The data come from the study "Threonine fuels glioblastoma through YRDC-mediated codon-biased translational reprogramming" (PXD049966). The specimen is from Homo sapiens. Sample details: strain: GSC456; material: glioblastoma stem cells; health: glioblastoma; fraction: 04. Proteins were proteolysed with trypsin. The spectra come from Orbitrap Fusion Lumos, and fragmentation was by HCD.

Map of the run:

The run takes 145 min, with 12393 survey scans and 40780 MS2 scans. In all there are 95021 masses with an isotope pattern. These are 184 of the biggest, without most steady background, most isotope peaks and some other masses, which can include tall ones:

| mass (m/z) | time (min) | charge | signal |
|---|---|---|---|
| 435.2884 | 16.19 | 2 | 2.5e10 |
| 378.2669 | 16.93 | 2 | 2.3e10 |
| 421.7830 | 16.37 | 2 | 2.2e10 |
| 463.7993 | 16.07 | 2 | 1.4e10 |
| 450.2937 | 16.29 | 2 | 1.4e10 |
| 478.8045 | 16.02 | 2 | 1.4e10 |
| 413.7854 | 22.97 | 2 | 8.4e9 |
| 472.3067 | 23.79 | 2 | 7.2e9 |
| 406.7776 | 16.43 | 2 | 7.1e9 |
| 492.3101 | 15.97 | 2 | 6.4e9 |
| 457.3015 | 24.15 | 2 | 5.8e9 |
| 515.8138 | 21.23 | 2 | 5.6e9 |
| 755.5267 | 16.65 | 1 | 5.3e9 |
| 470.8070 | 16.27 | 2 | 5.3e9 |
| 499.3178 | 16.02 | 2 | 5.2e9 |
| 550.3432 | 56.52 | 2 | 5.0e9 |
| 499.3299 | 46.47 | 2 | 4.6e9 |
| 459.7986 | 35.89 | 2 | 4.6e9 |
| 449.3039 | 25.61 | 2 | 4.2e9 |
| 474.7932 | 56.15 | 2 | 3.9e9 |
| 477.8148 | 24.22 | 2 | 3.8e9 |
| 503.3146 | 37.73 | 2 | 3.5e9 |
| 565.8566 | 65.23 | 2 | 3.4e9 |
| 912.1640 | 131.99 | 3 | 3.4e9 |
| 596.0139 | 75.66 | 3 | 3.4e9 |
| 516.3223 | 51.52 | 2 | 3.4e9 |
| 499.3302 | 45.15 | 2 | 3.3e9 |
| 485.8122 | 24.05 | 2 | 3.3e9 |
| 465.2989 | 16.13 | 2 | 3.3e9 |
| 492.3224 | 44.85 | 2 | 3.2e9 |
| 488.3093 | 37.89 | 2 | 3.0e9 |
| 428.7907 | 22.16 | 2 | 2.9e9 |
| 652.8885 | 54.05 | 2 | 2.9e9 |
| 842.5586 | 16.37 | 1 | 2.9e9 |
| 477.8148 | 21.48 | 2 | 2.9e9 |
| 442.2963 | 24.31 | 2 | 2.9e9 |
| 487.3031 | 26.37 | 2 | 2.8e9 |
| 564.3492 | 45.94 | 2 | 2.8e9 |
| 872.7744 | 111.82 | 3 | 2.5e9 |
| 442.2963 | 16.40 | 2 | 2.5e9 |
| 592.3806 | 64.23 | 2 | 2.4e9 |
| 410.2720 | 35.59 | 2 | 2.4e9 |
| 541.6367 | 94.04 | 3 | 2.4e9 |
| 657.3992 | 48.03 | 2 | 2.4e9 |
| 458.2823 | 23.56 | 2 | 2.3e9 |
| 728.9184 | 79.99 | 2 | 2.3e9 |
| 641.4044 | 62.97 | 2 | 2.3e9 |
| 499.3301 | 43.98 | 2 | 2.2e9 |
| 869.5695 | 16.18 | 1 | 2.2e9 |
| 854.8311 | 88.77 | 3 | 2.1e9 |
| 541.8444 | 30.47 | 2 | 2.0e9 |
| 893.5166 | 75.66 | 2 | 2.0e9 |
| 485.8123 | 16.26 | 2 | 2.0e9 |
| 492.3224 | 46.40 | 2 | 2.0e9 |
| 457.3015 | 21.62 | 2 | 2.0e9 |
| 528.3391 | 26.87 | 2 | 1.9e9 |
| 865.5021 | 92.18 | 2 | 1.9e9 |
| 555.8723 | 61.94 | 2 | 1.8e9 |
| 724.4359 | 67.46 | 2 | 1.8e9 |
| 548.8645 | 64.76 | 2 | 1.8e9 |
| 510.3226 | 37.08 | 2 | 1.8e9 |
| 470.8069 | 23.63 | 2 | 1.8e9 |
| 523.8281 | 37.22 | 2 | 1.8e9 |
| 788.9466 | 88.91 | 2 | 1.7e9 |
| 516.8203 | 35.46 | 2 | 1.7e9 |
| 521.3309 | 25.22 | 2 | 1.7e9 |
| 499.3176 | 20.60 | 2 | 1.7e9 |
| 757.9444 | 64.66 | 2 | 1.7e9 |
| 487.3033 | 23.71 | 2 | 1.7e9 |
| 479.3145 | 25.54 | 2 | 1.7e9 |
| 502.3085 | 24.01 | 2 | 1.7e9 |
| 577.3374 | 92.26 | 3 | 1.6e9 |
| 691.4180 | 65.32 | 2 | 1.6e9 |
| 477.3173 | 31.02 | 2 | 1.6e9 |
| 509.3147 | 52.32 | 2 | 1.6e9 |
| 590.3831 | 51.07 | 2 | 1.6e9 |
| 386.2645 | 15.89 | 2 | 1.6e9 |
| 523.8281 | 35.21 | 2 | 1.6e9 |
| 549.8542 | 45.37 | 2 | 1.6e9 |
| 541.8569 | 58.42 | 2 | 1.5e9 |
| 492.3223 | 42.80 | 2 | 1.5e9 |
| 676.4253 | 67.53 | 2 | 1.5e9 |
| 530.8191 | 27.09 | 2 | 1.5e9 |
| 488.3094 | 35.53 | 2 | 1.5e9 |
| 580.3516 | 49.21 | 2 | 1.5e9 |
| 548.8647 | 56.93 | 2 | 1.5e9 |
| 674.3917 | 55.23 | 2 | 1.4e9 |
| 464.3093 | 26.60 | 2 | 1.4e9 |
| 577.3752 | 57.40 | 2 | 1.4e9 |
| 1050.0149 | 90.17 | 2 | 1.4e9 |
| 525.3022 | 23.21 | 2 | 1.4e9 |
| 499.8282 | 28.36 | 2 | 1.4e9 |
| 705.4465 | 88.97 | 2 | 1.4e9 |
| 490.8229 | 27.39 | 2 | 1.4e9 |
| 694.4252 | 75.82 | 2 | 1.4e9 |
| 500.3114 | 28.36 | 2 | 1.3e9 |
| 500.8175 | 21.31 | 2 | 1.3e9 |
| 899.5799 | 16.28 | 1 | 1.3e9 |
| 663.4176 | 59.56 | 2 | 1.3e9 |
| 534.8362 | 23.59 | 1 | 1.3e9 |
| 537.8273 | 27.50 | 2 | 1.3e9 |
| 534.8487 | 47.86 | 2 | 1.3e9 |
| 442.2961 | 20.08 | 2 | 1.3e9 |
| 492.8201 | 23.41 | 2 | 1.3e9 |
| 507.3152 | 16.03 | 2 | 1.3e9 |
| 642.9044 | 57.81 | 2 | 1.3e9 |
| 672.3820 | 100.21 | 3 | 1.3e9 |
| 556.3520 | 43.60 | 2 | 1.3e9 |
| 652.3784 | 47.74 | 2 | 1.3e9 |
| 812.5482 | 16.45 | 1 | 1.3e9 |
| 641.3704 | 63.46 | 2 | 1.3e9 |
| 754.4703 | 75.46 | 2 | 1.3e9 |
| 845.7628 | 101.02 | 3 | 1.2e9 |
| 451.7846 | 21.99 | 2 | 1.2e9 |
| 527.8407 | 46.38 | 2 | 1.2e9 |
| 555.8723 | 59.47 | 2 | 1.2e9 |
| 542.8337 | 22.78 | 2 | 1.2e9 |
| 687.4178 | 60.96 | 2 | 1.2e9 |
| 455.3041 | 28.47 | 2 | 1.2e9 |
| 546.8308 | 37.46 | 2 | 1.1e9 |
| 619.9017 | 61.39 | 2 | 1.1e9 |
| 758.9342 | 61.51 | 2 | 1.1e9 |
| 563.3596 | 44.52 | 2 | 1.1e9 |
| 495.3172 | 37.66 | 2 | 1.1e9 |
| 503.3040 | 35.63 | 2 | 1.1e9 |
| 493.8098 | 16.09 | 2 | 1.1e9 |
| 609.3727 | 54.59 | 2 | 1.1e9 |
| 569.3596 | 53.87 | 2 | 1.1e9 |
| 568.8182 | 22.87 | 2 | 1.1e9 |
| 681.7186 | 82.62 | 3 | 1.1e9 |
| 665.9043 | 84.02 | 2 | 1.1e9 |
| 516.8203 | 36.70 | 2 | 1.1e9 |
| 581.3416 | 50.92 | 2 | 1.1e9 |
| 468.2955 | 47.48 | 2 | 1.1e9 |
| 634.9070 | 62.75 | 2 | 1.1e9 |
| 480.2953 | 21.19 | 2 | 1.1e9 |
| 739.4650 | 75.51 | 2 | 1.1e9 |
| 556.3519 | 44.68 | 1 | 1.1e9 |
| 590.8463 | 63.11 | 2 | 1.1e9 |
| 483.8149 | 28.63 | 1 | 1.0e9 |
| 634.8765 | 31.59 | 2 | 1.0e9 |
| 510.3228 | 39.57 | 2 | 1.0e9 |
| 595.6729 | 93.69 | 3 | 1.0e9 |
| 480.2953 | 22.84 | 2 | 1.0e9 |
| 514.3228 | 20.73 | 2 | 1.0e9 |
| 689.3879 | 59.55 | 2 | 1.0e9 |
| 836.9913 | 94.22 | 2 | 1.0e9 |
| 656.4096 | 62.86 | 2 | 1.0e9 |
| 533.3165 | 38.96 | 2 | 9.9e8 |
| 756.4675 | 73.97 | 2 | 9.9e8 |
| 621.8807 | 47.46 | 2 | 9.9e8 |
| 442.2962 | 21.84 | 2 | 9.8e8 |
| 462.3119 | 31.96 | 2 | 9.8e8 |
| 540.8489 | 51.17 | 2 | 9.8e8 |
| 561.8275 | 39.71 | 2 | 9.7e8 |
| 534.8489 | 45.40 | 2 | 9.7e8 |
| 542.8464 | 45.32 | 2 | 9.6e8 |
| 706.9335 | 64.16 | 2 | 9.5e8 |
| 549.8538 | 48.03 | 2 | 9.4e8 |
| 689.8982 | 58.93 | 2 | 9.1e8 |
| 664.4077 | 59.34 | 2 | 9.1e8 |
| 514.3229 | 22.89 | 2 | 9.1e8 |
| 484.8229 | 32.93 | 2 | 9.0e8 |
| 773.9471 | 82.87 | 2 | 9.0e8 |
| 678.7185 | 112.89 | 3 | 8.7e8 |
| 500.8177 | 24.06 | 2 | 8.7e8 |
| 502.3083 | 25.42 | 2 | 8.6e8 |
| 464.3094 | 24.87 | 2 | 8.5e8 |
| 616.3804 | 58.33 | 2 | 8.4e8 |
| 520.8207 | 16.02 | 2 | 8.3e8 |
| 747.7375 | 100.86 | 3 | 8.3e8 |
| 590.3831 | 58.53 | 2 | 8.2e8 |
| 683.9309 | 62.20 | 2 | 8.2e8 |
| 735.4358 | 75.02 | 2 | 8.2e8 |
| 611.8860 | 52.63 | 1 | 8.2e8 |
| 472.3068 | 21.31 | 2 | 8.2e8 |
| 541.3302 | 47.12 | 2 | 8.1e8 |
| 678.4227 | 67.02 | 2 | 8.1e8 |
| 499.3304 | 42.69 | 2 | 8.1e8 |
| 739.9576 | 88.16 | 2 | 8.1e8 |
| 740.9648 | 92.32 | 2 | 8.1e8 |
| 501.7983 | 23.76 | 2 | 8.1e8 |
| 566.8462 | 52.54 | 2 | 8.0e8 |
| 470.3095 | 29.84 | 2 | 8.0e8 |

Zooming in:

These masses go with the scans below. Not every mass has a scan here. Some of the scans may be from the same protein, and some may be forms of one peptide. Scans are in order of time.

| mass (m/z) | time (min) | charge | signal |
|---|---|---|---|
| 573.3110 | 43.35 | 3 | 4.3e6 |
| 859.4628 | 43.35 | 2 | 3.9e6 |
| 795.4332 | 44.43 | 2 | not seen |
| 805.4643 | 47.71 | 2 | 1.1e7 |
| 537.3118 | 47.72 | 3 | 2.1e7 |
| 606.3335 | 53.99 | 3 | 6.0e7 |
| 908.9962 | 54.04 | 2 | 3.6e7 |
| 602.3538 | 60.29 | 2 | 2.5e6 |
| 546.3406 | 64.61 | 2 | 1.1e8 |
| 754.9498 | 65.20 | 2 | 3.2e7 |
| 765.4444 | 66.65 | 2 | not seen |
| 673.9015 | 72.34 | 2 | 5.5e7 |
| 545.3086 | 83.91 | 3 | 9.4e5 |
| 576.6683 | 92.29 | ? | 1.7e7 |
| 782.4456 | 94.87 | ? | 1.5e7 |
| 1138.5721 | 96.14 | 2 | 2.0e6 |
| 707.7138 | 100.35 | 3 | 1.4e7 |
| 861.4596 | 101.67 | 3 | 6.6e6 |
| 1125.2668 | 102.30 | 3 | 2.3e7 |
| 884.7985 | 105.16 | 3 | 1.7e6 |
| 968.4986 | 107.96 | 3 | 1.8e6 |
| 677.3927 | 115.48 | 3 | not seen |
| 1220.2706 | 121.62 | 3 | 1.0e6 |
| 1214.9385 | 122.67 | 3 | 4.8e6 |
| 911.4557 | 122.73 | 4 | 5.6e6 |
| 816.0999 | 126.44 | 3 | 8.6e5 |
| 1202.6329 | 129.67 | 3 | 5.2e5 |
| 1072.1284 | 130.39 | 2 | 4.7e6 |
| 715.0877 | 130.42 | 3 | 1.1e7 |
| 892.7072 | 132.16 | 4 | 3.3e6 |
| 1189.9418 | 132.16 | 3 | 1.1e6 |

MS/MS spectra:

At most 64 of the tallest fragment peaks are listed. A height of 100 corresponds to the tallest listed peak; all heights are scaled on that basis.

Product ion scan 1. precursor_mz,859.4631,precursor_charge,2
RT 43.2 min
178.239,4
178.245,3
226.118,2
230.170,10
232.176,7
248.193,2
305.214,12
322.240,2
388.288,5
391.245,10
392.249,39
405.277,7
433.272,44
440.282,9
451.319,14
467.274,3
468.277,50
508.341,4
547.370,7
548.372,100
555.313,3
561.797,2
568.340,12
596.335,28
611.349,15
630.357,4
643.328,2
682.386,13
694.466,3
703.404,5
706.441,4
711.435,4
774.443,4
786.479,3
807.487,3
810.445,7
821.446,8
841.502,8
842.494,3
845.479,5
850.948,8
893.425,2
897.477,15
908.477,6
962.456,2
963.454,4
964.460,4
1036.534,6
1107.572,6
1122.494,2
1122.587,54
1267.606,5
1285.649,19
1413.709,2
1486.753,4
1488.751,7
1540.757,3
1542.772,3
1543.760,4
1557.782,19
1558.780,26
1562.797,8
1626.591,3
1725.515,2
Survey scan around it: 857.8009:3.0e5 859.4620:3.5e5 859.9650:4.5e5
Top hit: [+304.2071]-QYPQSQAC[+57.0215]K[+304.2071], 99%
Source protein: Cytoplasmic dynein 1 heavy chain 1 (DYNC1H1, Q14204)
Marked peaks:
451.319 y1
611.349 y2
682.386 y3
810.445 y4
897.477 y5
1122.587 y7
561.797 y7(2+)
1285.649 y8
643.328 y8(2+)
433.272 b1
596.335 b2
821.446 b4
908.477 b5
1036.534 b6
1107.572 b7
1267.606 b8
405.277 a1
568.340 a2
850.948 prec-NH3(2+)
305.214 intact tag

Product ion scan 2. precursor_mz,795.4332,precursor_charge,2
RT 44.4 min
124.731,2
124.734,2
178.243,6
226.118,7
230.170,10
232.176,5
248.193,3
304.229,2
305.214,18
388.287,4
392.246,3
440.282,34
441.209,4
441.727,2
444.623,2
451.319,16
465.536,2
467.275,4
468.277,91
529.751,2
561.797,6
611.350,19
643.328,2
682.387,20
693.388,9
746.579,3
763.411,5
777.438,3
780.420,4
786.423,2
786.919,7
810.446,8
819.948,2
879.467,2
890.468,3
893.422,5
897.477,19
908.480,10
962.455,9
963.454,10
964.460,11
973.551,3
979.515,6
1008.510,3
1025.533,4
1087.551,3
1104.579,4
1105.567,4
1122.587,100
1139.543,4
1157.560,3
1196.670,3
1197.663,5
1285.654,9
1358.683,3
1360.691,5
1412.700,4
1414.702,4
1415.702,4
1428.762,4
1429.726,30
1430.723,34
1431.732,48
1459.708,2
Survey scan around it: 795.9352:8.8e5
Compared with scan 1, the neutral mass is about 128.06 Da lighter. The peaks in common include scan 1's y1, y2, y3, y4, y5, y7 and y7(2+). Moved by the same mass: that scan's b2 to 468.277 (b1 here), b4 to 693.388 (b3 here), b5 to 780.420 (b4 here), b6 to 908.480 (b5 here), b7 to 979.515 (b6 here).
Top hit: [+304.2071]-YPQSQAC[+57.0215]K[+304.2071], 99%
Source protein: Cytoplasmic dynein 1 heavy chain 1 (DYNC1H1, Q14204)
Marked peaks:
451.319 y1
611.350 y2
682.387 y3
810.446 y4
897.477 y5
1025.533 y6
1122.587 y7
561.797 y7(2+)
468.277 b1
693.388 b3
780.420 b4
908.480 b5
979.515 b6
1139.543 b7
879.467 y5-H2O
1008.510 y6-NH3
1104.579 y7-H2O
1105.567 y7-NH3
890.468 b5-H2O
440.282 a1
786.423 prec-H2O(2+)
786.919 prec-NH3(2+)
226.118 internal PQ
441.209 internal PQSQ
305.214 intact tag

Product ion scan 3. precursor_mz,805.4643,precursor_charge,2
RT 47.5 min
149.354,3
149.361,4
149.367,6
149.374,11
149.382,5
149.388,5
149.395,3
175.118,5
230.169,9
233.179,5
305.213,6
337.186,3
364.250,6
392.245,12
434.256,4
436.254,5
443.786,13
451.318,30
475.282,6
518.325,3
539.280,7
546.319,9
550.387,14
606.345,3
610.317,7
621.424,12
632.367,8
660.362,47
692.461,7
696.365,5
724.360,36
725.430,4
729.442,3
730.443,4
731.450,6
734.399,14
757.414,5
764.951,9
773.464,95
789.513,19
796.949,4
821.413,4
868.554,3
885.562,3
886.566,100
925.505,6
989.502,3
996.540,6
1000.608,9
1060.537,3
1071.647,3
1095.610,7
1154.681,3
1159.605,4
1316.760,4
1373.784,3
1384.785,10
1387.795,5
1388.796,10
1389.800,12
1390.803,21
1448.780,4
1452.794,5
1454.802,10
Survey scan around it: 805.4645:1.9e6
Top hit: [+304.2071]-SM[+15.9949]ANPPAAVK[+304.2071], 99%
Source protein: Cytoplasmic dynein 1 heavy chain 1 (DYNC1H1, Q14204)
Marked peaks:
451.318 y1
550.387 y2
621.424 y3
692.461 y4
789.513 y5
886.566 y6
443.786 y6(2+)
1000.608 y7
1071.647 y8
392.245 b1
539.280 b2
610.317 b3
724.360 b4
821.413 b5
989.502 b7
1060.537 b8
1159.605 b9
1154.681 y9-CH4SO
475.282 b2-CH4SO
546.319 b3-CH4SO
660.362 b4-CH4SO
757.414 b5-CH4SO
925.505 b7-CH4SO
996.540 b8-CH4SO
1095.610 b9-CH4SO
364.250 a1
696.365 a4
773.464 prec-CH4SO(2+)
796.949 prec-NH3(2+)
337.186 internal PPAA
436.254 internal PPAAV
305.213 intact tag

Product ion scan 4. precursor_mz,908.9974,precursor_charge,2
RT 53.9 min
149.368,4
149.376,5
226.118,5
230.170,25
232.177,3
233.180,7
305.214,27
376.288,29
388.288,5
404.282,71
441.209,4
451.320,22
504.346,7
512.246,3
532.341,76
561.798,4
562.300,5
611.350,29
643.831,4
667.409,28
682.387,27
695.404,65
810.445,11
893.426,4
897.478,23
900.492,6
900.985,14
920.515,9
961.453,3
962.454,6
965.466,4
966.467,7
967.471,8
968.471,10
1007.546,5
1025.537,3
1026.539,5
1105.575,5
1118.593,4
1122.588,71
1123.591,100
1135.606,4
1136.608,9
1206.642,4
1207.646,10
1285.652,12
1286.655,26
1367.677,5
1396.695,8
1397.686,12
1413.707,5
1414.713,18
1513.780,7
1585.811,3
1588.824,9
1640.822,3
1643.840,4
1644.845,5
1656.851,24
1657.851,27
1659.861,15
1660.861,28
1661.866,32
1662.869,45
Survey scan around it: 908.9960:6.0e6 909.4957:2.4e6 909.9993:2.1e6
Relative to scan 1, the neutral mass is about 99.07 Da heavier. The peaks in common include scan 1's y1, y2, y3, y4, y5, y7, y7(2+) and y8. Shifted by that mass: scan 1's b1 to 532.341 (b2 here), b2 to 695.404 (b3 here), b4 to 920.515 (b5 here), b5 to 1007.546 (b6 here), b6 to 1135.606 (b7 here).
Top hit: [+304.2071]-VQYPQSQAC[+57.0215]K[+304.2071], 99%
Source protein: Cytoplasmic dynein 1 heavy chain 1 (DYNC1H1, Q14204)
Marked peaks:
451.320 y1
611.350 y2
682.387 y3
810.445 y4
897.478 y5
1025.537 y6
1122.588 y7
561.798 y7(2+)
1285.652 y8
1413.707 y9
404.282 b1
532.341 b2
695.404 b3
920.515 b5
1007.546 b6
1135.606 b7
1206.642 b8
1396.695 y9-NH3
376.288 a1
504.346 a2
667.409 a3
226.118 internal PQ
441.209 internal PQSQ
512.246 internal PQSQA
305.214 intact tag
562.300 y7(2+) iso1
1397.686 y9-NH3 iso1

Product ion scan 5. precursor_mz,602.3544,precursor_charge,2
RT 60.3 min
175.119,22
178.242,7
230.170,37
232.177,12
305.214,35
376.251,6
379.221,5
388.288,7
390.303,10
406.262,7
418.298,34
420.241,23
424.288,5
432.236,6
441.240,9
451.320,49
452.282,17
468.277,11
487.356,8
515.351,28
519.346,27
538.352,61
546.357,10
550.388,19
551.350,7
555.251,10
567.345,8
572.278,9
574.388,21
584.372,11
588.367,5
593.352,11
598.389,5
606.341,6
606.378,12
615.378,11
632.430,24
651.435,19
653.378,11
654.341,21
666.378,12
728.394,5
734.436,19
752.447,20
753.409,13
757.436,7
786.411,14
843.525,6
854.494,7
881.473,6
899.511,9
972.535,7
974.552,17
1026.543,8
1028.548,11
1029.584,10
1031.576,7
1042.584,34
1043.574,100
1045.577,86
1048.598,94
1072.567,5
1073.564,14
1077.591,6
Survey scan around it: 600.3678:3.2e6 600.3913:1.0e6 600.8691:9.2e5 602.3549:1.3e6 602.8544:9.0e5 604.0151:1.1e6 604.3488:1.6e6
Top hit: [+304.2071]-LTLPNGER, 95%
Source protein: Cytoplasmic dynein 1 heavy chain 1 (DYNC1H1, Q14204)
Marked peaks:
175.119 y1
572.278 y5
786.411 y7
418.298 b1
519.346 b2
632.430 b3
843.525 b5
1029.584 b7
555.251 y5-NH3
390.303 a1
593.352 prec-H2O(2+)
305.214 intact tag

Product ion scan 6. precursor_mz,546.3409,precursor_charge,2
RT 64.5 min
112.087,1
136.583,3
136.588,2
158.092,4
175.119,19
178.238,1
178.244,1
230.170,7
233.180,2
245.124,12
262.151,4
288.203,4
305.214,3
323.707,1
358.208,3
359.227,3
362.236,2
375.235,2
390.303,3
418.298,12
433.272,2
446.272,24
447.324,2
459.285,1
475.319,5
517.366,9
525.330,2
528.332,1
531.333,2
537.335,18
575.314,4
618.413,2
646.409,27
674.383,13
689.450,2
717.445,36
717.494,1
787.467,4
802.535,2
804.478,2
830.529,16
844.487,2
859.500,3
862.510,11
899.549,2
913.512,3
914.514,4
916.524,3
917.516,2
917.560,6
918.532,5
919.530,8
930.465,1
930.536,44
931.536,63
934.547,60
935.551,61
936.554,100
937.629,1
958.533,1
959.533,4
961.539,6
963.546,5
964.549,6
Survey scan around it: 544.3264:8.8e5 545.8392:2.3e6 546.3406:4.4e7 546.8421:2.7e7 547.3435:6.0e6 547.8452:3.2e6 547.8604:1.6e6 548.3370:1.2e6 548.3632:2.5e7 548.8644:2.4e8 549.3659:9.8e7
Top hit: [+304.2071]-LVEAISR, 99%
Source protein: Cytoplasmic dynein 1 heavy chain 1 (DYNC1H1, Q14204)
Marked peaks:
175.119 y1
262.151 y2
375.235 y3
446.272 y4
575.314 y5
674.383 y6
418.298 b1
517.366 b2
646.409 b3
717.445 b4
830.529 b5
917.560 b6
158.092 y1-NH3
245.124 y2-NH3
358.208 y3-NH3
899.549 b6-H2O
390.303 a1
618.413 a3
689.450 a4
802.535 a5
537.335 prec-H2O(2+)
112.087 immonium R-NH3
305.214 intact tag

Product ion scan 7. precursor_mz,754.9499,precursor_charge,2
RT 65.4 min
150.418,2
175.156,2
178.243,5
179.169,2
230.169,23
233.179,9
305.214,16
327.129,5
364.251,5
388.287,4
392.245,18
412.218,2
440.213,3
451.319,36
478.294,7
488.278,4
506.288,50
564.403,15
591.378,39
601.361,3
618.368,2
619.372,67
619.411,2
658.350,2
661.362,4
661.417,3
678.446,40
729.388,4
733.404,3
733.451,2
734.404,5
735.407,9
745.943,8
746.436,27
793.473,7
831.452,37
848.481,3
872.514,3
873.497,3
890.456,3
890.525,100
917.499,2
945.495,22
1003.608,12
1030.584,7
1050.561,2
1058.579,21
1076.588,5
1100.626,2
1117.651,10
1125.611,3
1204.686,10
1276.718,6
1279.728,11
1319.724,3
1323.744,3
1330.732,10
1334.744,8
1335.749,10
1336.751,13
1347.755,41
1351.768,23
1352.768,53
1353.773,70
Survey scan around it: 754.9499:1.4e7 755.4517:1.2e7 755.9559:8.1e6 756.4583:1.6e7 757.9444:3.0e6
Top hit: [+304.2071]-SNLPDNLK[+304.2071], 99%
Source protein: Cytoplasmic dynein 1 heavy chain 1 (DYNC1H1, Q14204)
Marked peaks:
451.319 y1
564.403 y2
678.446 y3
793.473 y4
890.525 y5
1003.608 y6
1117.651 y7
392.245 b1
506.288 b2
619.372 b3
831.452 b5
945.495 b6
1058.579 b7
661.417 y3-NH3
872.514 y5-H2O
873.497 y5-NH3
1100.626 y7-NH3
488.278 b2-H2O
601.361 b3-H2O
364.251 a1
478.294 a2
591.378 a3
917.499 a6
1030.584 a7
745.943 prec-H2O(2+)
746.436 prec-NH3(2+)
327.129 internal PDN
440.213 internal NLPD
305.214 intact tag

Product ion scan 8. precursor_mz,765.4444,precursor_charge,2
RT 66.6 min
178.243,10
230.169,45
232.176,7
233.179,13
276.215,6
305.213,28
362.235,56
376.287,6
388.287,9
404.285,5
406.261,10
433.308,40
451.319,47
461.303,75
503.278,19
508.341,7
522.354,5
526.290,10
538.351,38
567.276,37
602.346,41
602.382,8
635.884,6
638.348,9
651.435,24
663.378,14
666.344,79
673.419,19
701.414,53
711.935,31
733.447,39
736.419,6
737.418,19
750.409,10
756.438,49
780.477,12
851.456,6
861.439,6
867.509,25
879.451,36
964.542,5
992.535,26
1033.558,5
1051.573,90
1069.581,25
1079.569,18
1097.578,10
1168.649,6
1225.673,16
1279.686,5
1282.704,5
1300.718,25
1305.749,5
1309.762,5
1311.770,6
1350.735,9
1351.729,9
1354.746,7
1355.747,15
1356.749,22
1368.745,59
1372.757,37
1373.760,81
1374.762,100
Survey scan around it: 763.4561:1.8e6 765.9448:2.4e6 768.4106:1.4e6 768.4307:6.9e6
Top hit: [+304.2071]-GVW[+15.9949]SELSK[+304.2071], 90%
Source protein: Cytoplasmic dynein 1 heavy chain 1 (DYNC1H1, Q14204)
Marked peaks:
451.319 y1
538.351 y2
651.435 y3
780.477 y4
867.509 y5
1069.581 y6
1168.649 y7
362.235 b1
461.303 b2
663.378 b3
750.409 b4
879.451 b5
992.535 b6
1079.569 b7
1051.573 y6-H2O
526.290 y6-H2O(2+)
861.439 b5-H2O
433.308 a2
851.456 a5
964.542 a6
756.438 prec-H2O(2+)
305.213 intact tag

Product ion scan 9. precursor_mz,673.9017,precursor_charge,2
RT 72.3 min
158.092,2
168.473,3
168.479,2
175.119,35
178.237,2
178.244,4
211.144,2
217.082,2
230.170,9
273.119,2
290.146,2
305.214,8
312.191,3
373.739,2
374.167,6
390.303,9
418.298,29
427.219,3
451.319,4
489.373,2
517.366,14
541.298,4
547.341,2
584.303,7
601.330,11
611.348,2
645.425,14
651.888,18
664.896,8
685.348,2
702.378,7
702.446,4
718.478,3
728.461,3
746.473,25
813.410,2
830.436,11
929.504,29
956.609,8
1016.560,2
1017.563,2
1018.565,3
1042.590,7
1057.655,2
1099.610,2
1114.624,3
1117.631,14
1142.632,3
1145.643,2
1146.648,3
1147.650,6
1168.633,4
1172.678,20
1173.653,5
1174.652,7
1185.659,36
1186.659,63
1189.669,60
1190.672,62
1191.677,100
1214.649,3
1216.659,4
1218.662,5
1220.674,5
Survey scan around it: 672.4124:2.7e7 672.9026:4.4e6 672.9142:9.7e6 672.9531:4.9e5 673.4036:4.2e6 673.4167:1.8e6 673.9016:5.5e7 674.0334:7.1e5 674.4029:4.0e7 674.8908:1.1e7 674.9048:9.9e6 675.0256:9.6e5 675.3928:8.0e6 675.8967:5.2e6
Top hit: [+304.2071]-LVQTPLTDR, 99%
Source protein: Cytoplasmic dynein 1 heavy chain 1 (DYNC1H1, Q14204)
Marked peaks:
175.119 y1
290.146 y2
601.330 y5
702.378 y6
830.436 y7
929.504 y8
418.298 b1
517.366 b2
645.425 b3
746.473 b4
956.609 b6
1057.655 b7
1172.678 b8
158.092 y1-NH3
273.119 y2-NH3
374.167 y3-NH3
584.303 y5-NH3
685.348 y6-NH3
813.410 y7-NH3
728.461 b4-H2O
390.303 a1
489.373 a2
718.478 a4
664.896 prec-H2O(2+)
312.191 internal TPL
427.219 internal PLTD
305.214 intact tag

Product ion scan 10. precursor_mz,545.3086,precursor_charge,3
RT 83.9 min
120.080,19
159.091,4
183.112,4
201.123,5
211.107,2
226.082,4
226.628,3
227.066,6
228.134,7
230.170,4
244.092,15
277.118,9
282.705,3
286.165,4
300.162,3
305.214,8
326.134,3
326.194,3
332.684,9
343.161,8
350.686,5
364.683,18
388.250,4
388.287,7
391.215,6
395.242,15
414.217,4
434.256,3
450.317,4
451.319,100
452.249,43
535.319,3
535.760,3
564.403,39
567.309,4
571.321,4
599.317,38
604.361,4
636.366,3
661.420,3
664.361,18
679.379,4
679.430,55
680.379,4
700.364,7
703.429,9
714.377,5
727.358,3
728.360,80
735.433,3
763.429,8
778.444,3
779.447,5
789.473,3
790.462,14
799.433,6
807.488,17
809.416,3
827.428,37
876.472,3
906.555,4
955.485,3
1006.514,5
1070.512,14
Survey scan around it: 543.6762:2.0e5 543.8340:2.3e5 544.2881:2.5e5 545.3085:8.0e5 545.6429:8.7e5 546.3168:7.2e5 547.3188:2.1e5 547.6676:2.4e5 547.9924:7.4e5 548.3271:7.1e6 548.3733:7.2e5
Top hit: [+304.2071]-M[+15.9949]FEVQDLK[+304.2071], 99%
Source protein: Cytoplasmic dynein 1 heavy chain 1 (DYNC1H1, Q14204)
Marked peaks:
451.319 y1
564.403 y2
282.705 y2(2+)
679.430 y3
807.488 y4
906.555 y5
452.249 b1
599.317 b2
728.360 b3
827.428 b4
955.485 b5
1070.512 b6
661.420 y3-H2O
789.473 y4-H2O
790.462 y4-NH3
395.242 y4-H2O(2+)
535.319 b2-CH4SO
664.361 b3-CH4SO
763.429 b4-CH4SO
809.416 b4-H2O
1006.514 b6-CH4SO
571.321 a2
700.364 a3
799.433 a4
228.134 internal VQ
244.092 internal QD
277.118 internal FE
343.161 internal VQD
120.080 immonium F
305.214 intact tag

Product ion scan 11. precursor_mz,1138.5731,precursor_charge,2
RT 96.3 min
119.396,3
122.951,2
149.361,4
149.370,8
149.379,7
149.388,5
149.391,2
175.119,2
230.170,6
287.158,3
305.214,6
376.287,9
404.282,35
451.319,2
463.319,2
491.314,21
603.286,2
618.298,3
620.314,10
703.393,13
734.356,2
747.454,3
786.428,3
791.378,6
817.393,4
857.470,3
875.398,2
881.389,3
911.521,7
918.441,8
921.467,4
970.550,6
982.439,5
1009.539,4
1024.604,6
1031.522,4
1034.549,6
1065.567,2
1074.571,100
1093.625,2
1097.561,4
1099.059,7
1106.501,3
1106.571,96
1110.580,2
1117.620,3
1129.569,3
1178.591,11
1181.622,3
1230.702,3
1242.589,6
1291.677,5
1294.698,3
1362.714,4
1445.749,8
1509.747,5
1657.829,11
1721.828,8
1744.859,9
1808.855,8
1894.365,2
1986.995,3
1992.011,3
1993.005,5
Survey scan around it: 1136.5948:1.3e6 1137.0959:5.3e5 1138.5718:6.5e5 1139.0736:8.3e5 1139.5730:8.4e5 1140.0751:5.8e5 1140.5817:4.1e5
Top hit: [+304.2071]-VSPDM[+15.9949]AIFITM[+15.9949]NPGYAGR, 99%
Source protein: Cytoplasmic dynein 1 heavy chain 1 (DYNC1H1, Q14204)
Marked peaks:
175.119 y1
620.314 y6
734.356 y7
881.389 y8
982.439 y9
1242.589 y11
404.282 b1
491.314 b2
703.393 b4
921.467 b6
1034.549 b7
1181.622 b8
1294.698 b9
603.286 y6-NH3
817.393 y8-CH4SO
918.441 y9-CH4SO
1031.522 y10-CH4SO
1178.591 y11-CH4SO
1291.677 y12-CH4SO
1362.714 y13-CH4SO
1509.747 y14-CH4SO
1721.828 y16-CH4SO
1808.855 y17-CH4SO
786.428 b5-CH4SO
857.470 b6-CH4SO
970.550 b7-CH4SO
1117.620 b8-CH4SO
1230.702 b9-CH4SO
376.287 a1
463.319 a2
1106.571 prec-CH4SO(2+)
1129.569 prec-H2O(2+)
305.214 intact tag

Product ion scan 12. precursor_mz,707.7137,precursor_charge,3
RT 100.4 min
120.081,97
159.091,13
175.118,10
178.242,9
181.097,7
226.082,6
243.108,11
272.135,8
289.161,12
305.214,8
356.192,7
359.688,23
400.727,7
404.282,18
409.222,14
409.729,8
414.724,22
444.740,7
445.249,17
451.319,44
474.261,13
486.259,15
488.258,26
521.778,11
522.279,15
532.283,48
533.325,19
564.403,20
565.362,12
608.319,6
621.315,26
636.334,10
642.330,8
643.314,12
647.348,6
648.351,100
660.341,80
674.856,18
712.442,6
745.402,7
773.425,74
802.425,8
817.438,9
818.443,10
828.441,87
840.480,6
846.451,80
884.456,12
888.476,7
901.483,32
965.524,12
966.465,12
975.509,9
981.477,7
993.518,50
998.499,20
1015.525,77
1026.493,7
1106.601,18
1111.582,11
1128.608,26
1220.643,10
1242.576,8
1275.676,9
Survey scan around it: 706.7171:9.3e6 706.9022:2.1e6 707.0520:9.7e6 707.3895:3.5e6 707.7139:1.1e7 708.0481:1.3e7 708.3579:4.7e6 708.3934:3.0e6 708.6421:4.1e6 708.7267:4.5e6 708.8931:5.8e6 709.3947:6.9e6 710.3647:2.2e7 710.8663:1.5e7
Top hit: [+304.2071]-VEDPTFLNQLQSGVNR, 99%
Source protein: Cytoplasmic dynein 1 heavy chain 1 (DYNC1H1, Q14204)
Marked peaks:
175.118 y1
289.161 y2
445.249 y4
532.283 y5
660.341 y6
773.425 y7
901.483 y8
1015.525 y9
1128.608 y10
1275.676 y11
404.282 b1
533.325 b2
648.351 b3
745.402 b4
846.451 b5
993.518 b6
1106.601 b7
1220.643 b8
272.135 y2-NH3
642.330 y6-H2O
643.314 y6-NH3
884.456 y8-NH3
998.499 y9-NH3
1111.582 y10-NH3
828.441 b5-H2O
975.509 b6-H2O
965.524 a6
243.108 internal NQ
356.192 internal LNQ
120.081 immonium F
305.214 intact tag
Looks chimeric with: [+304.2071]-SNDPVATAFAEM[+15.9949]LK[+304.2071], charge 3, m/z 706.72; its peaks: y1 451.319, y2 564.403, b3 621.315, b5 817.438, y4 840.480, b6 888.476

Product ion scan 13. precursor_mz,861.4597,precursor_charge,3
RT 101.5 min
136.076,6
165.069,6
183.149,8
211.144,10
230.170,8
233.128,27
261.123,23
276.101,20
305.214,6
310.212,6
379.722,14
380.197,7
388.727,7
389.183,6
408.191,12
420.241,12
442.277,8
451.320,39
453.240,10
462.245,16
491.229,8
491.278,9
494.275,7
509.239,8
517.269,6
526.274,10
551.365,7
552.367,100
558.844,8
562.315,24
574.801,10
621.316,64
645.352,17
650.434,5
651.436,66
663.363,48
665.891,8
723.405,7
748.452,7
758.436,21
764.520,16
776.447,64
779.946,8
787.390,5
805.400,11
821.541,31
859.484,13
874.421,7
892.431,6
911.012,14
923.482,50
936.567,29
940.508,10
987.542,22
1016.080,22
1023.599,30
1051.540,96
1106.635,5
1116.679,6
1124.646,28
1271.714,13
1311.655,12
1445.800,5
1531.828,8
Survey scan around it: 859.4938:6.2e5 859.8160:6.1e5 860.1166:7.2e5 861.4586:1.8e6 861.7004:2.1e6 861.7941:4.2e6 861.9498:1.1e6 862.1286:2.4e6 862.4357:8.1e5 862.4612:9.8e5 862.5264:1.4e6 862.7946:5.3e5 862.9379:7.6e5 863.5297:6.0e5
Top hit: [+304.2071]-DAATIM[+15.9949]QPYFTSN[+0.9840]GLVTK[+304.2071], 99%
Source protein: Cytoplasmic dynein 1 heavy chain 1 (DYNC1H1, Q14204)
Marked peaks:
451.320 y1
552.367 y2
651.436 y3
764.520 y4
821.541 y5
936.567 y6
1023.599 y7
1124.646 y8
1271.714 y9
1531.828 y11
420.241 b1
491.278 b2
562.315 b3
663.363 b4
776.447 b5
923.482 b6
1051.540 b7
1311.655 b9
1106.635 y8-H2O
645.352 b4-H2O
758.436 b5-H2O
859.484 b6-CH4SO
987.542 b7-CH4SO
748.452 a5
233.128 internal PY-CO
261.123 internal PY
276.101 internal M[+15.9949]Q
389.183 internal IM[+15.9949]Q
408.191 internal PYF
509.239 internal PYFT
136.076 immonium Y
305.214 intact tag

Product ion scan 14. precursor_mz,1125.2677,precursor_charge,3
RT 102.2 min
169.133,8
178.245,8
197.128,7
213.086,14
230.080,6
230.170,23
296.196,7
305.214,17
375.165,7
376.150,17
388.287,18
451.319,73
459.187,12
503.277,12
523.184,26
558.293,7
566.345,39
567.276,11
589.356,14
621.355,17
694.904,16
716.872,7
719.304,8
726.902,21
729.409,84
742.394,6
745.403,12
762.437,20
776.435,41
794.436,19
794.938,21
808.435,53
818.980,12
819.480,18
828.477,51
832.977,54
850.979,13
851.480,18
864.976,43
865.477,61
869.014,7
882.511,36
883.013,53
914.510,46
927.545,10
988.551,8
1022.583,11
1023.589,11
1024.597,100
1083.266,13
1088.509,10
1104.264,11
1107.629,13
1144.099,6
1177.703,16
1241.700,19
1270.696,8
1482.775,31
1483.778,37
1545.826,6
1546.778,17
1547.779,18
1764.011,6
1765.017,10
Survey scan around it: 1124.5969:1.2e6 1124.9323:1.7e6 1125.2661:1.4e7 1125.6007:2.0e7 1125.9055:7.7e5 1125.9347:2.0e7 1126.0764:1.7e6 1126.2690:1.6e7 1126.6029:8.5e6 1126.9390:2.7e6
Top hit: [+304.2071]-M[+15.9949]DLEK[+304.2071]PNYIVPDYM[+15.9949]PVVYDK[+304.2071], 99%
Source protein: Cytoplasmic dynein 1 heavy chain 1 (DYNC1H1, Q14204)
Marked peaks:
451.319 y1
566.345 y2
729.409 y3
828.477 y4
927.545 y5
1024.597 y6
1546.778 y10
567.276 b2
1241.700 b5
621.355 b5(2+)
726.902 b7(2+)
808.435 b8(2+)
864.976 b9(2+)
914.510 b10(2+)
1107.629 y7-CH4SO
1270.696 y8-CH4SO
1482.775 y10-CH4SO
503.277 b2-CH4SO
745.403 b4-CH4SO
1177.703 b5-CH4SO
1764.011 b10-CH4SO
169.133 internal VP-CO
197.128 internal VP
213.086 internal PD
296.196 internal PVV
375.165 internal PNY
376.150 internal PDY
523.184 internal PDYM[+15.9949]
719.304 internal PDYM[+15.9949]PV
305.214 intact tag
865.477 b9(2+) iso1
1483.778 y10-CH4SO iso1
1547.779 y10 iso1
1765.017 b10-CH4SO iso1

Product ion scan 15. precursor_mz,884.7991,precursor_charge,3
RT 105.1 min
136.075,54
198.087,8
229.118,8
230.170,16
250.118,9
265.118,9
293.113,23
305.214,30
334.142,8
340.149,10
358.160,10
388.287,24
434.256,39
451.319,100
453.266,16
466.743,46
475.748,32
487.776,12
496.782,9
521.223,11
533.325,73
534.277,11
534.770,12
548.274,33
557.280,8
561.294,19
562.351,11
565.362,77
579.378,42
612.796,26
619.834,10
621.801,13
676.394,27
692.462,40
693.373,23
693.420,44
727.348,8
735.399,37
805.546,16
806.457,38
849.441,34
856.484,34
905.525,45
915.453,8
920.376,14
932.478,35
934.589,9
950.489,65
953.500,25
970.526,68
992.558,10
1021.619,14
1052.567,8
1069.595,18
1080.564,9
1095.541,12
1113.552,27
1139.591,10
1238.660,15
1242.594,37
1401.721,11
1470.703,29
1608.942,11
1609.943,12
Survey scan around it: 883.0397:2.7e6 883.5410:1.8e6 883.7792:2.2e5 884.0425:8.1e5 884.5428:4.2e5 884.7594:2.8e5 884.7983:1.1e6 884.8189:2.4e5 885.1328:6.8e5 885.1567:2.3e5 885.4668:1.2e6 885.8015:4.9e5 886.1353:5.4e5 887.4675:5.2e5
Top hit: [+304.2071]-EVW[+15.9949]NTYELDLVNYQNK[+304.2071], 90%
Source protein: Cytoplasmic dynein 1 heavy chain 1 (DYNC1H1, Q14204)
Marked peaks:
451.319 y1
565.362 y2
693.420 y3
856.484 y4
970.526 y5
1069.595 y6
434.256 b1
533.325 b2
735.399 b3
849.441 b4
950.489 b5
1113.552 b6
1242.594 b7
1470.703 b9
676.394 y3-NH3
953.500 y5-NH3
1052.567 y6-NH3
932.478 b5-H2O
1095.541 b6-H2O
229.118 internal LD
265.118 internal TY
293.113 internal YE
340.149 internal ELD-H2O
358.160 internal ELD
521.223 internal YELD
136.075 immonium Y
305.214 intact tag

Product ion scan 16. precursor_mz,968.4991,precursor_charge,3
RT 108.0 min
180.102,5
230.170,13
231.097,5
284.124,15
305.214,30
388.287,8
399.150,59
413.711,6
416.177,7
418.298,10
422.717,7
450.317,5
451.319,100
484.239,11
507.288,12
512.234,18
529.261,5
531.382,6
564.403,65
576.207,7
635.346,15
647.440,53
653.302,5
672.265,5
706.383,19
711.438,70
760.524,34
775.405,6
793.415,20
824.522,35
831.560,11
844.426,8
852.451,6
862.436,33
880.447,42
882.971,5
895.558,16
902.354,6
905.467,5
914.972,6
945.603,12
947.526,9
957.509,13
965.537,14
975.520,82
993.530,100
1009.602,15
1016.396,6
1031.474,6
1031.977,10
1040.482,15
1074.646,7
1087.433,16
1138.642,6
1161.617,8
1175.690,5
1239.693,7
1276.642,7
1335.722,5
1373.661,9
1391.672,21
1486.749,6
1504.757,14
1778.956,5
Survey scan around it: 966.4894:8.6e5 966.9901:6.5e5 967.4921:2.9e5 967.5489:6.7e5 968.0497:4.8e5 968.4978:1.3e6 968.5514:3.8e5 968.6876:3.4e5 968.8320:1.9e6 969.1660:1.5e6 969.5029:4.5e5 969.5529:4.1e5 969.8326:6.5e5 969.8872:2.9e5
Top hit: [+304.2071]-W[+15.9949]QASSLPADDLC[+57.0215]TENAIM[+15.9949]LK[+304.2071], 90%
Source protein: Cytoplasmic dynein 1 heavy chain 1 (DYNC1H1, Q14204)
Marked peaks:
451.319 y1
564.403 y2
711.438 y3
824.522 y4
895.558 y5
1009.602 y6
1138.642 y7
1239.693 y8
507.288 b1
635.346 b2
706.383 b3
793.415 b4
880.447 b5
993.530 b6
1161.617 b8
1276.642 b9
1391.672 b10
1504.757 b11
647.440 y3-CH4SO
760.524 y4-CH4SO
831.560 y5-CH4SO
945.603 y6-CH4SO
1074.646 y7-CH4SO
1175.690 y8-CH4SO
1335.722 y9-CH4SO
775.405 b4-H2O
862.436 b5-H2O
975.520 b6-H2O
1373.661 b10-H2O
1486.749 b11-H2O
852.451 a5
965.537 a6
231.097 internal TE
284.124 internal PAD
399.150 internal PADD
416.177 internal TENA
512.234 internal PADDL
672.265 internal PADDLC[+57.0215]
305.214 intact tag

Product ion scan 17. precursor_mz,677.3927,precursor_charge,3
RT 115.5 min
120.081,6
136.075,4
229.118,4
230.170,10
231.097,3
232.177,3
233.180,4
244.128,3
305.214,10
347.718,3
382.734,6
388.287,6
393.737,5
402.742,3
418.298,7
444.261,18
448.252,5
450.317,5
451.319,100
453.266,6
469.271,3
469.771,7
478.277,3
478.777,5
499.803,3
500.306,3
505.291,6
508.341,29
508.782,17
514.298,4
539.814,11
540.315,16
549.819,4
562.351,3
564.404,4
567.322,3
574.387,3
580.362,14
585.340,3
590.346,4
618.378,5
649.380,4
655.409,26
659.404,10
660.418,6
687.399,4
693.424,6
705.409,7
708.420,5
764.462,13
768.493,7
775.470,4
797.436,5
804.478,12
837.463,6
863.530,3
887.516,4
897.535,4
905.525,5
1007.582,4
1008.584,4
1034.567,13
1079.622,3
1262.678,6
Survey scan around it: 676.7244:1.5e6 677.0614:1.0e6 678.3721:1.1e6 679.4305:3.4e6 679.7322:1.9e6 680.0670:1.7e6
Top hit: [+304.2071]-LAESVTEVEIFGK[+304.2071], 99%
Source protein: Cytoplasmic dynein 1 heavy chain 1 (DYNC1H1, Q14204)
Marked peaks:
451.319 y1
508.341 y2
655.409 y3
768.493 y4
897.535 y5
418.298 b1
618.378 b3
705.409 b4
804.478 b5
905.525 b6
1034.567 b7
1262.678 b9
687.399 b4-H2O
887.516 b6-H2O
229.118 internal EV
231.097 internal TE
120.081 immonium F
305.214 intact tag

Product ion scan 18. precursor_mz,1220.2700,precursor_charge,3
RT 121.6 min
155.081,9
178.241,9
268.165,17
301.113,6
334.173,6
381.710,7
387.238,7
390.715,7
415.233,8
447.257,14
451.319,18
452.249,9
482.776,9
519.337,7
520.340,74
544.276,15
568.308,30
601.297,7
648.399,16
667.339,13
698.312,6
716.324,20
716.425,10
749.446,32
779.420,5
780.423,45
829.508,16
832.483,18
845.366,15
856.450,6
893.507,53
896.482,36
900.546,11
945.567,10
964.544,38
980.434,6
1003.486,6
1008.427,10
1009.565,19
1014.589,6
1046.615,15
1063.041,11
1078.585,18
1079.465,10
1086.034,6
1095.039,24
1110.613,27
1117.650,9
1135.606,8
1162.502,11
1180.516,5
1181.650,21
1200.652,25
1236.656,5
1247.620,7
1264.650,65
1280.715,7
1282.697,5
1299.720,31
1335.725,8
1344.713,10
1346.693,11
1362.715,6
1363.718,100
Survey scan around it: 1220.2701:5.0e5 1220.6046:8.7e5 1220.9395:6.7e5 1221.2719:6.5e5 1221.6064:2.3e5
Top hit: [+304.2071]-M[+15.9949]NTLLANGEVPGLFEGDEYATLM[+31.9898]TQC[+57.0215]K[+304.2071], 40%
Source protein: Cytoplasmic dynein 1 heavy chain 1 (DYNC1H1, Q14204), if the peptide is right
Marked peaks:
451.319 y1
1003.486 y5
452.249 b1
667.339 b3
780.423 b4
893.507 b5
964.544 b6
1078.585 b7
1135.606 b8
1264.650 b9
1363.718 b10
716.425 b4-CH4SO
829.508 b5-CH4SO
900.546 b6-CH4SO
1014.589 b7-CH4SO
1200.652 b9-CH4SO
1247.620 b9-NH3
1299.720 b10-CH4SO
1346.693 b10-NH3
1236.656 a9
1335.725 a10
268.165 internal PGL
301.113 internal NGE
415.233 internal PGLF
544.276 internal PGLFE
601.297 internal PGLFEG

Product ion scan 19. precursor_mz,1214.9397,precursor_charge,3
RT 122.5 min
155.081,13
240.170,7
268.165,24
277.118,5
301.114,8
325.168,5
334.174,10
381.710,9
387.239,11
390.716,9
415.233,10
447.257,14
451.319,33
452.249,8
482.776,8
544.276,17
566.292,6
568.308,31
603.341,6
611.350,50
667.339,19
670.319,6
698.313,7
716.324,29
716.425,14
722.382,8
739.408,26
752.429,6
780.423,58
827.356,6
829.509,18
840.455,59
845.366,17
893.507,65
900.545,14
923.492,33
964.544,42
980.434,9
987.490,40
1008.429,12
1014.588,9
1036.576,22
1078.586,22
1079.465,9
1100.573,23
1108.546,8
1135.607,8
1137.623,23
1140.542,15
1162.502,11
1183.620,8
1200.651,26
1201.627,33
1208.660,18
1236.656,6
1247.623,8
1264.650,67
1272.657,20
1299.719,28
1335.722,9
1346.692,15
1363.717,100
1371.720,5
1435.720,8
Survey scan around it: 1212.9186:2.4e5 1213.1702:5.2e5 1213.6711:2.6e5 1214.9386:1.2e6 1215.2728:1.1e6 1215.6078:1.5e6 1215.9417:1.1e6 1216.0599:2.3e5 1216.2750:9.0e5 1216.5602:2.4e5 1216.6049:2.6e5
Top hit: [+304.2071]-M[+15.9949]NTLLANGEVPGLFEGDEYATLM[+15.9949]TQC[+57.0215]K[+304.2071], 99%
Source protein: Cytoplasmic dynein 1 heavy chain 1 (DYNC1H1, Q14204)
Marked peaks:
451.319 y1
611.350 y2
739.408 y3
840.455 y4
987.490 y5
1100.573 y6
1201.627 y7
1272.657 y8
1435.720 y9
1140.542 y17(2+)
452.249 b1
566.292 b2
667.339 b3
780.423 b4
893.507 b5
964.544 b6
1078.586 b7
1135.607 b8
1264.650 b9
1363.717 b10
722.382 y3-NH3
923.492 y5-CH4SO
1036.576 y6-CH4SO
1137.623 y7-CH4SO
1183.620 y7-H2O
1208.660 y8-CH4SO
1371.720 y9-CH4SO
1108.546 y17-CH4SO(2+)
603.341 b3-CH4SO
716.425 b4-CH4SO
829.509 b5-CH4SO
900.545 b6-CH4SO
1014.588 b7-CH4SO
1200.651 b9-CH4SO
1247.623 b9-NH3
1299.719 b10-CH4SO
1346.692 b10-NH3
752.429 a4
1236.656 a9
1335.722 a10
155.081 internal PG
268.165 internal PGL
277.118 internal FE
301.114 internal NGE
415.233 internal PGLF
544.276 internal PGLFE

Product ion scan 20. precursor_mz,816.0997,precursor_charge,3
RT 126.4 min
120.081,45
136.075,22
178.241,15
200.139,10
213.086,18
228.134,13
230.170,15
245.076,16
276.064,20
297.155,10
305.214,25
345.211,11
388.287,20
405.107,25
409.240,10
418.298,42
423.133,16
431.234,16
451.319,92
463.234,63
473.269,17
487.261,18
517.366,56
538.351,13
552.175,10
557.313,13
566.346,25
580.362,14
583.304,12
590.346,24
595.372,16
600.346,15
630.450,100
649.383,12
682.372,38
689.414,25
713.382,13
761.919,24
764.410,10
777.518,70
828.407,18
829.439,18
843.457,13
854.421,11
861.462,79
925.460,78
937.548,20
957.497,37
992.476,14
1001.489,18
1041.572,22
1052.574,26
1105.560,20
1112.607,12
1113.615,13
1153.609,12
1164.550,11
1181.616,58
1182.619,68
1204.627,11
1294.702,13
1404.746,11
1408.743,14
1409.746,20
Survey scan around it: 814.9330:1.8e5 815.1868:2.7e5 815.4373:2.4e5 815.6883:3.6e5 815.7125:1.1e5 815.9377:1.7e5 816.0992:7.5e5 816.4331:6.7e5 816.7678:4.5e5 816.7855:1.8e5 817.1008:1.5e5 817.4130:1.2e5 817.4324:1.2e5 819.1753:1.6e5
Top hit: [+304.2071]-LVLFC[+57.0215]DEINLPDM[+15.9949]DK[+304.2071], 99%
Source protein: Cytoplasmic dynein 1 heavy chain 1 (DYNC1H1, Q14204)
Marked peaks:
451.319 y1
566.346 y2
713.382 y3
828.407 y4
925.460 y5
463.234 y5(2+)
418.298 b1
517.366 b2
630.450 b3
777.518 b4
937.548 b5
1052.574 b6
1181.616 b7
1294.702 b8
1408.743 b9
649.383 y3-CH4SO
764.410 y4-CH4SO
861.462 y5-CH4SO
431.234 y5-CH4SO(2+)
200.139 internal IN-CO
213.086 internal PD
228.134 internal IN
245.076 internal DE
276.064 internal C[+57.0215]D
405.107 internal C[+57.0215]DE
423.133 internal FC[+57.0215]D
552.175 internal FC[+57.0215]DE
120.081 immonium F
305.214 intact tag
1182.619 b7 iso1
1409.746 b9 iso1

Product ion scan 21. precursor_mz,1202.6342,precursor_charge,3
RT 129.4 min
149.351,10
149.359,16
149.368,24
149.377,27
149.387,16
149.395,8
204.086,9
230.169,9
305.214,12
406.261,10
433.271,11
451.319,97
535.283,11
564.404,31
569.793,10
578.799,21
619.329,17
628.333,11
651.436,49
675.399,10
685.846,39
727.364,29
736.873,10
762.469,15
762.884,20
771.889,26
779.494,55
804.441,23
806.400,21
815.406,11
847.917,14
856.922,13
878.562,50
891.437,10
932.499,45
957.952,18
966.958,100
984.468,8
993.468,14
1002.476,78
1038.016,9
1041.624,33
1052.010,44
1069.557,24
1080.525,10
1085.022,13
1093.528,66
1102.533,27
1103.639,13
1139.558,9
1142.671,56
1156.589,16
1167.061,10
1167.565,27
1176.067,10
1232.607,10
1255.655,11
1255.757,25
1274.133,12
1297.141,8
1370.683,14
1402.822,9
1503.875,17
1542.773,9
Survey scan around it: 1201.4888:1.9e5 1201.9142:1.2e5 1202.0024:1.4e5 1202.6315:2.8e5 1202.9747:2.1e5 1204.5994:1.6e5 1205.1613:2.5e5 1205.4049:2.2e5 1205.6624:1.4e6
Top hit: [+304.2071]-QELEQHSVDTASTSDAVTFITYVQSLK[+304.2071], 99%
Source protein: Cytoplasmic dynein 1 heavy chain 1 (DYNC1H1, Q14204)
Marked peaks:
451.319 y1
564.404 y2
651.436 y3
779.494 y4
878.562 y5
1041.624 y6
1142.671 y7
1255.757 y8
1402.822 y9
1503.875 y10
433.271 b1
675.399 b3
804.441 b4
932.499 b5
1069.557 b6
535.283 b6(2+)
1156.589 b7
578.799 b7(2+)
1255.655 b8
628.333 b8(2+)
1370.683 b9
685.846 b9(2+)
1542.773 b11
771.889 b11(2+)
815.406 b12(2+)
966.958 b15(2+)
1002.476 b16(2+)
1052.010 b17(2+)
1102.533 b18(2+)
1176.067 b19(2+)
1232.607 b20(2+)
762.469 y4-NH3
1139.558 b7-NH3
569.793 b7-H2O(2+)
619.329 b8-H2O(2+)
727.364 b10-H2O(2+)
762.884 b11-H2O(2+)
806.400 b12-H2O(2+)
856.922 b13-H2O(2+)
957.952 b15-H2O(2+)
993.468 b16-H2O(2+)
1093.528 b18-H2O(2+)
1167.061 b19-H2O(2+)
1167.565 b19-NH3(2+)
1274.133 b21-H2O(2+)
305.214 intact tag

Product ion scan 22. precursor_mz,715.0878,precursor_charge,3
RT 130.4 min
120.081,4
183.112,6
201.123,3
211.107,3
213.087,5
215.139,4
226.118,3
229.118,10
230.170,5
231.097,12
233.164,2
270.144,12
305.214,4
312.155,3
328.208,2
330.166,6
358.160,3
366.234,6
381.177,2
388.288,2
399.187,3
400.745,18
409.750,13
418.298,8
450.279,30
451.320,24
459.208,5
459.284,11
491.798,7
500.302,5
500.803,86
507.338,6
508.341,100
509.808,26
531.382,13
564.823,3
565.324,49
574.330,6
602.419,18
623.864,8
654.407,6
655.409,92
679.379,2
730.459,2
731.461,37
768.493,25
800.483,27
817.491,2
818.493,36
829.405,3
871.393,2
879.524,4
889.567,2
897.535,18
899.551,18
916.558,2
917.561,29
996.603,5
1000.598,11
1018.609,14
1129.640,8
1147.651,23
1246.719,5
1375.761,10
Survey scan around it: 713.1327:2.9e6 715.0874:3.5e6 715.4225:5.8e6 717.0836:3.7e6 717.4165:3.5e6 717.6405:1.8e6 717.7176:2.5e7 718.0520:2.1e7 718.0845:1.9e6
Compared with scan 17, the neutral mass is about 113.09 Da heavier. The peaks in common include that scan's b1, y1, y2, y3, y4 and y5. Shifted by that mass: that scan's b3 to 731.461 (b4 here), b4 to 818.493 (b5 here), b5 to 917.561 (b6 here), b6 to 1018.609 (b7 here), b7 to 1147.651 (b8 here).
Top hit: [+304.2071]-LLAESVTEVEIFGK[+304.2071], 99%
Source protein: Cytoplasmic dynein 1 heavy chain 1 (DYNC1H1, Q14204)
Marked peaks:
451.320 y1
508.341 y2
655.409 y3
328.208 y3(2+)
768.493 y4
897.535 y5
996.603 y6
418.298 b1
531.382 b2
602.419 b3
731.461 b4
818.493 b5
917.561 b6
1018.609 b7
1147.651 b8
1246.719 b9
1375.761 b10
879.524 y5-H2O
800.483 b5-H2O
899.551 b6-H2O
1000.598 b7-H2O
1129.640 b8-H2O
889.567 a6
183.112 internal VT-H2O
201.123 internal VT
211.107 internal EV-H2O
213.087 internal TE-H2O
229.118 internal EV
231.097 internal TE
312.155 internal VTE-H2O
330.166 internal VTE
358.160 internal EVE
459.208 internal TEVE
120.081 immonium F
305.214 intact tag

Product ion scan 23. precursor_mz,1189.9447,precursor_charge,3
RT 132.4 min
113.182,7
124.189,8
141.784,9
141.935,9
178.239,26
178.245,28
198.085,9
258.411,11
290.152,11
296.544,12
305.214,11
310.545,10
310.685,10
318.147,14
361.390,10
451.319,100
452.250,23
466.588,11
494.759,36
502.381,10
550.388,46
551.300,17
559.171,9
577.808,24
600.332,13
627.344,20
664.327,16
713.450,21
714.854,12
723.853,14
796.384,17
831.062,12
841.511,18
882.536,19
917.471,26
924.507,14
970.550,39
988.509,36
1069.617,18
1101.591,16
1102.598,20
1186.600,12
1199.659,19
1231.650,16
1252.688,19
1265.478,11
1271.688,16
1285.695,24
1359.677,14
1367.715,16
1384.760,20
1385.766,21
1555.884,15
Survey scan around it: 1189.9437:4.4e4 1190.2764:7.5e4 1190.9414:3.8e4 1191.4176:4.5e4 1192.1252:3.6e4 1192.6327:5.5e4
Top hit: [+304.2071]-M[+15.9949]PDGPVALEESYSAVM[+15.9949]GIVSEVEQYVK[+304.2071], 99%
Source protein: Cytoplasmic dynein 1 heavy chain 1 (DYNC1H1, Q14204)
Marked peaks:
451.319 y1
550.388 y2
713.450 y3
841.511 y4
970.550 y5
1069.617 y6
1285.695 y8
1384.760 y9
452.250 b1
664.327 b3
917.471 b6
988.509 b7
1101.591 b8
1359.677 b10
600.332 b3-CH4SO
924.507 b7-CH4SO
318.147 internal AVM[+15.9949]
305.214 intact tag
1102.598 b8 iso1
1385.766 y9 iso1

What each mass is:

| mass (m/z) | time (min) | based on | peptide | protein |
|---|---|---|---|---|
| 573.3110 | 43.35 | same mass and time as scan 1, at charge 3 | [+304.2071]-QYPQSQAC[+57.0215]K[+304.2071] | DYNC1H1 |
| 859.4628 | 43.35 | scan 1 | [+304.2071]-QYPQSQAC[+57.0215]K[+304.2071] | DYNC1H1 |
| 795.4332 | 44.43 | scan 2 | [+304.2071]-YPQSQAC[+57.0215]K[+304.2071] | DYNC1H1 |
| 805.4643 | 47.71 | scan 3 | [+304.2071]-SM[+15.9949]ANPPAAVK[+304.2071] | DYNC1H1 |
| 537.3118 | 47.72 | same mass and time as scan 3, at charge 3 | [+304.2071]-SM[+15.9949]ANPPAAVK[+304.2071] | DYNC1H1 |
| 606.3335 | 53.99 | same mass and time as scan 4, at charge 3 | [+304.2071]-VQYPQSQAC[+57.0215]K[+304.2071] | DYNC1H1 |
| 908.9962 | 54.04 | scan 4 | [+304.2071]-VQYPQSQAC[+57.0215]K[+304.2071] | DYNC1H1 |
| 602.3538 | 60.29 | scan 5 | [+304.2071]-LTLPNGER | DYNC1H1 |
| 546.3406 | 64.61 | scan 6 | [+304.2071]-LVEAISR | DYNC1H1 |
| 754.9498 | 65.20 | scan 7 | [+304.2071]-SNLPDNLK[+304.2071] | DYNC1H1 |
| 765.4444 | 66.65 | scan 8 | [+304.2071]-GVW[+15.9949]SELSK[+304.2071] | DYNC1H1 |
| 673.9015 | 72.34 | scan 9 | [+304.2071]-LVQTPLTDR | DYNC1H1 |
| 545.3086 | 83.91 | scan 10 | [+304.2071]-M[+15.9949]FEVQDLK[+304.2071] | DYNC1H1 |
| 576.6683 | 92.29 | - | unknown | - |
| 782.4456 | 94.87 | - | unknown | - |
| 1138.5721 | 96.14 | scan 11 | [+304.2071]-VSPDM[+15.9949]AIFITM[+15.9949]NPGYAGR | DYNC1H1 |
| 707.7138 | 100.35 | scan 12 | [+304.2071]-VEDPTFLNQLQSGVNR | DYNC1H1 |
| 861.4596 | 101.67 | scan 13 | [+304.2071]-DAATIM[+15.9949]QPYFTSN[+0.9840]GLVTK[+304.2071] | DYNC1H1 |
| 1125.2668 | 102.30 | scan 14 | [+304.2071]-M[+15.9949]DLEK[+304.2071]PNYIVPDYM[+15.9949]PVVYDK[+304.2071] | DYNC1H1 |
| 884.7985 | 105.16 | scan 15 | [+304.2071]-EVW[+15.9949]NTYELDLVNYQNK[+304.2071] | DYNC1H1 |
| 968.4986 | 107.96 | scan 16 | [+304.2071]-W[+15.9949]QASSLPADDLC[+57.0215]TENAIM[+15.9949]LK[+304.2071] | DYNC1H1 |
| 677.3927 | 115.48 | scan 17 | [+304.2071]-LAESVTEVEIFGK[+304.2071] | DYNC1H1 |
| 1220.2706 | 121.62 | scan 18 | [+304.2071]-M[+15.9949]NTLLANGEVPGLFEGDEYATLM[+31.9898]TQC[+57.0215]K[+304.2071] (only a guess) | DYNC1H1, if the peptide is right |
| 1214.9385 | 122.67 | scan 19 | [+304.2071]-M[+15.9949]NTLLANGEVPGLFEGDEYATLM[+15.9949]TQC[+57.0215]K[+304.2071] | DYNC1H1 |
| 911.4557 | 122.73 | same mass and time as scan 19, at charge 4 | [+304.2071]-M[+15.9949]NTLLANGEVPGLFEGDEYATLM[+15.9949]TQC[+57.0215]K[+304.2071] | DYNC1H1 |
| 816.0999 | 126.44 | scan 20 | [+304.2071]-LVLFC[+57.0215]DEINLPDM[+15.9949]DK[+304.2071] | DYNC1H1 |
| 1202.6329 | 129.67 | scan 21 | [+304.2071]-QELEQHSVDTASTSDAVTFITYVQSLK[+304.2071] | DYNC1H1 |
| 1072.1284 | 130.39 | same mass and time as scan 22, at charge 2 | [+304.2071]-LLAESVTEVEIFGK[+304.2071] | DYNC1H1 |
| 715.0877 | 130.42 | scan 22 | [+304.2071]-LLAESVTEVEIFGK[+304.2071] | DYNC1H1 |
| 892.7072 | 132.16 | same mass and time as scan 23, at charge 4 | [+304.2071]-M[+15.9949]PDGPVALEESYSAVM[+15.9949]GIVSEVEQYVK[+304.2071] | DYNC1H1 |
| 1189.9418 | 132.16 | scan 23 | [+304.2071]-M[+15.9949]PDGPVALEESYSAVM[+15.9949]GIVSEVEQYVK[+304.2071] | DYNC1H1 |

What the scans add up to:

- Scans 1, 2, 3, 4, 5, 6, 7, 8, 9, 10, 11, 12, 13, 14, 15, 16, 17, 19, 20, 21, 22 and 23: 22 peptides of Cytoplasmic dynein 1 heavy chain 1 (DYNC1H1, Q14204). These scans cover residues 236-251, 380-386, 625-634, 1026-1052, 1151-1177, 1331-1338, 1468-1483, 1716-1729, 1879-1887, 2008-2033, 2325-2332, 2342-2349, 2418-2435, 2659-2673, 3008-3034, 3113-3132, 3309-3318 and 3562-3581 of its 4646 residues. Scan 18 may belong here too.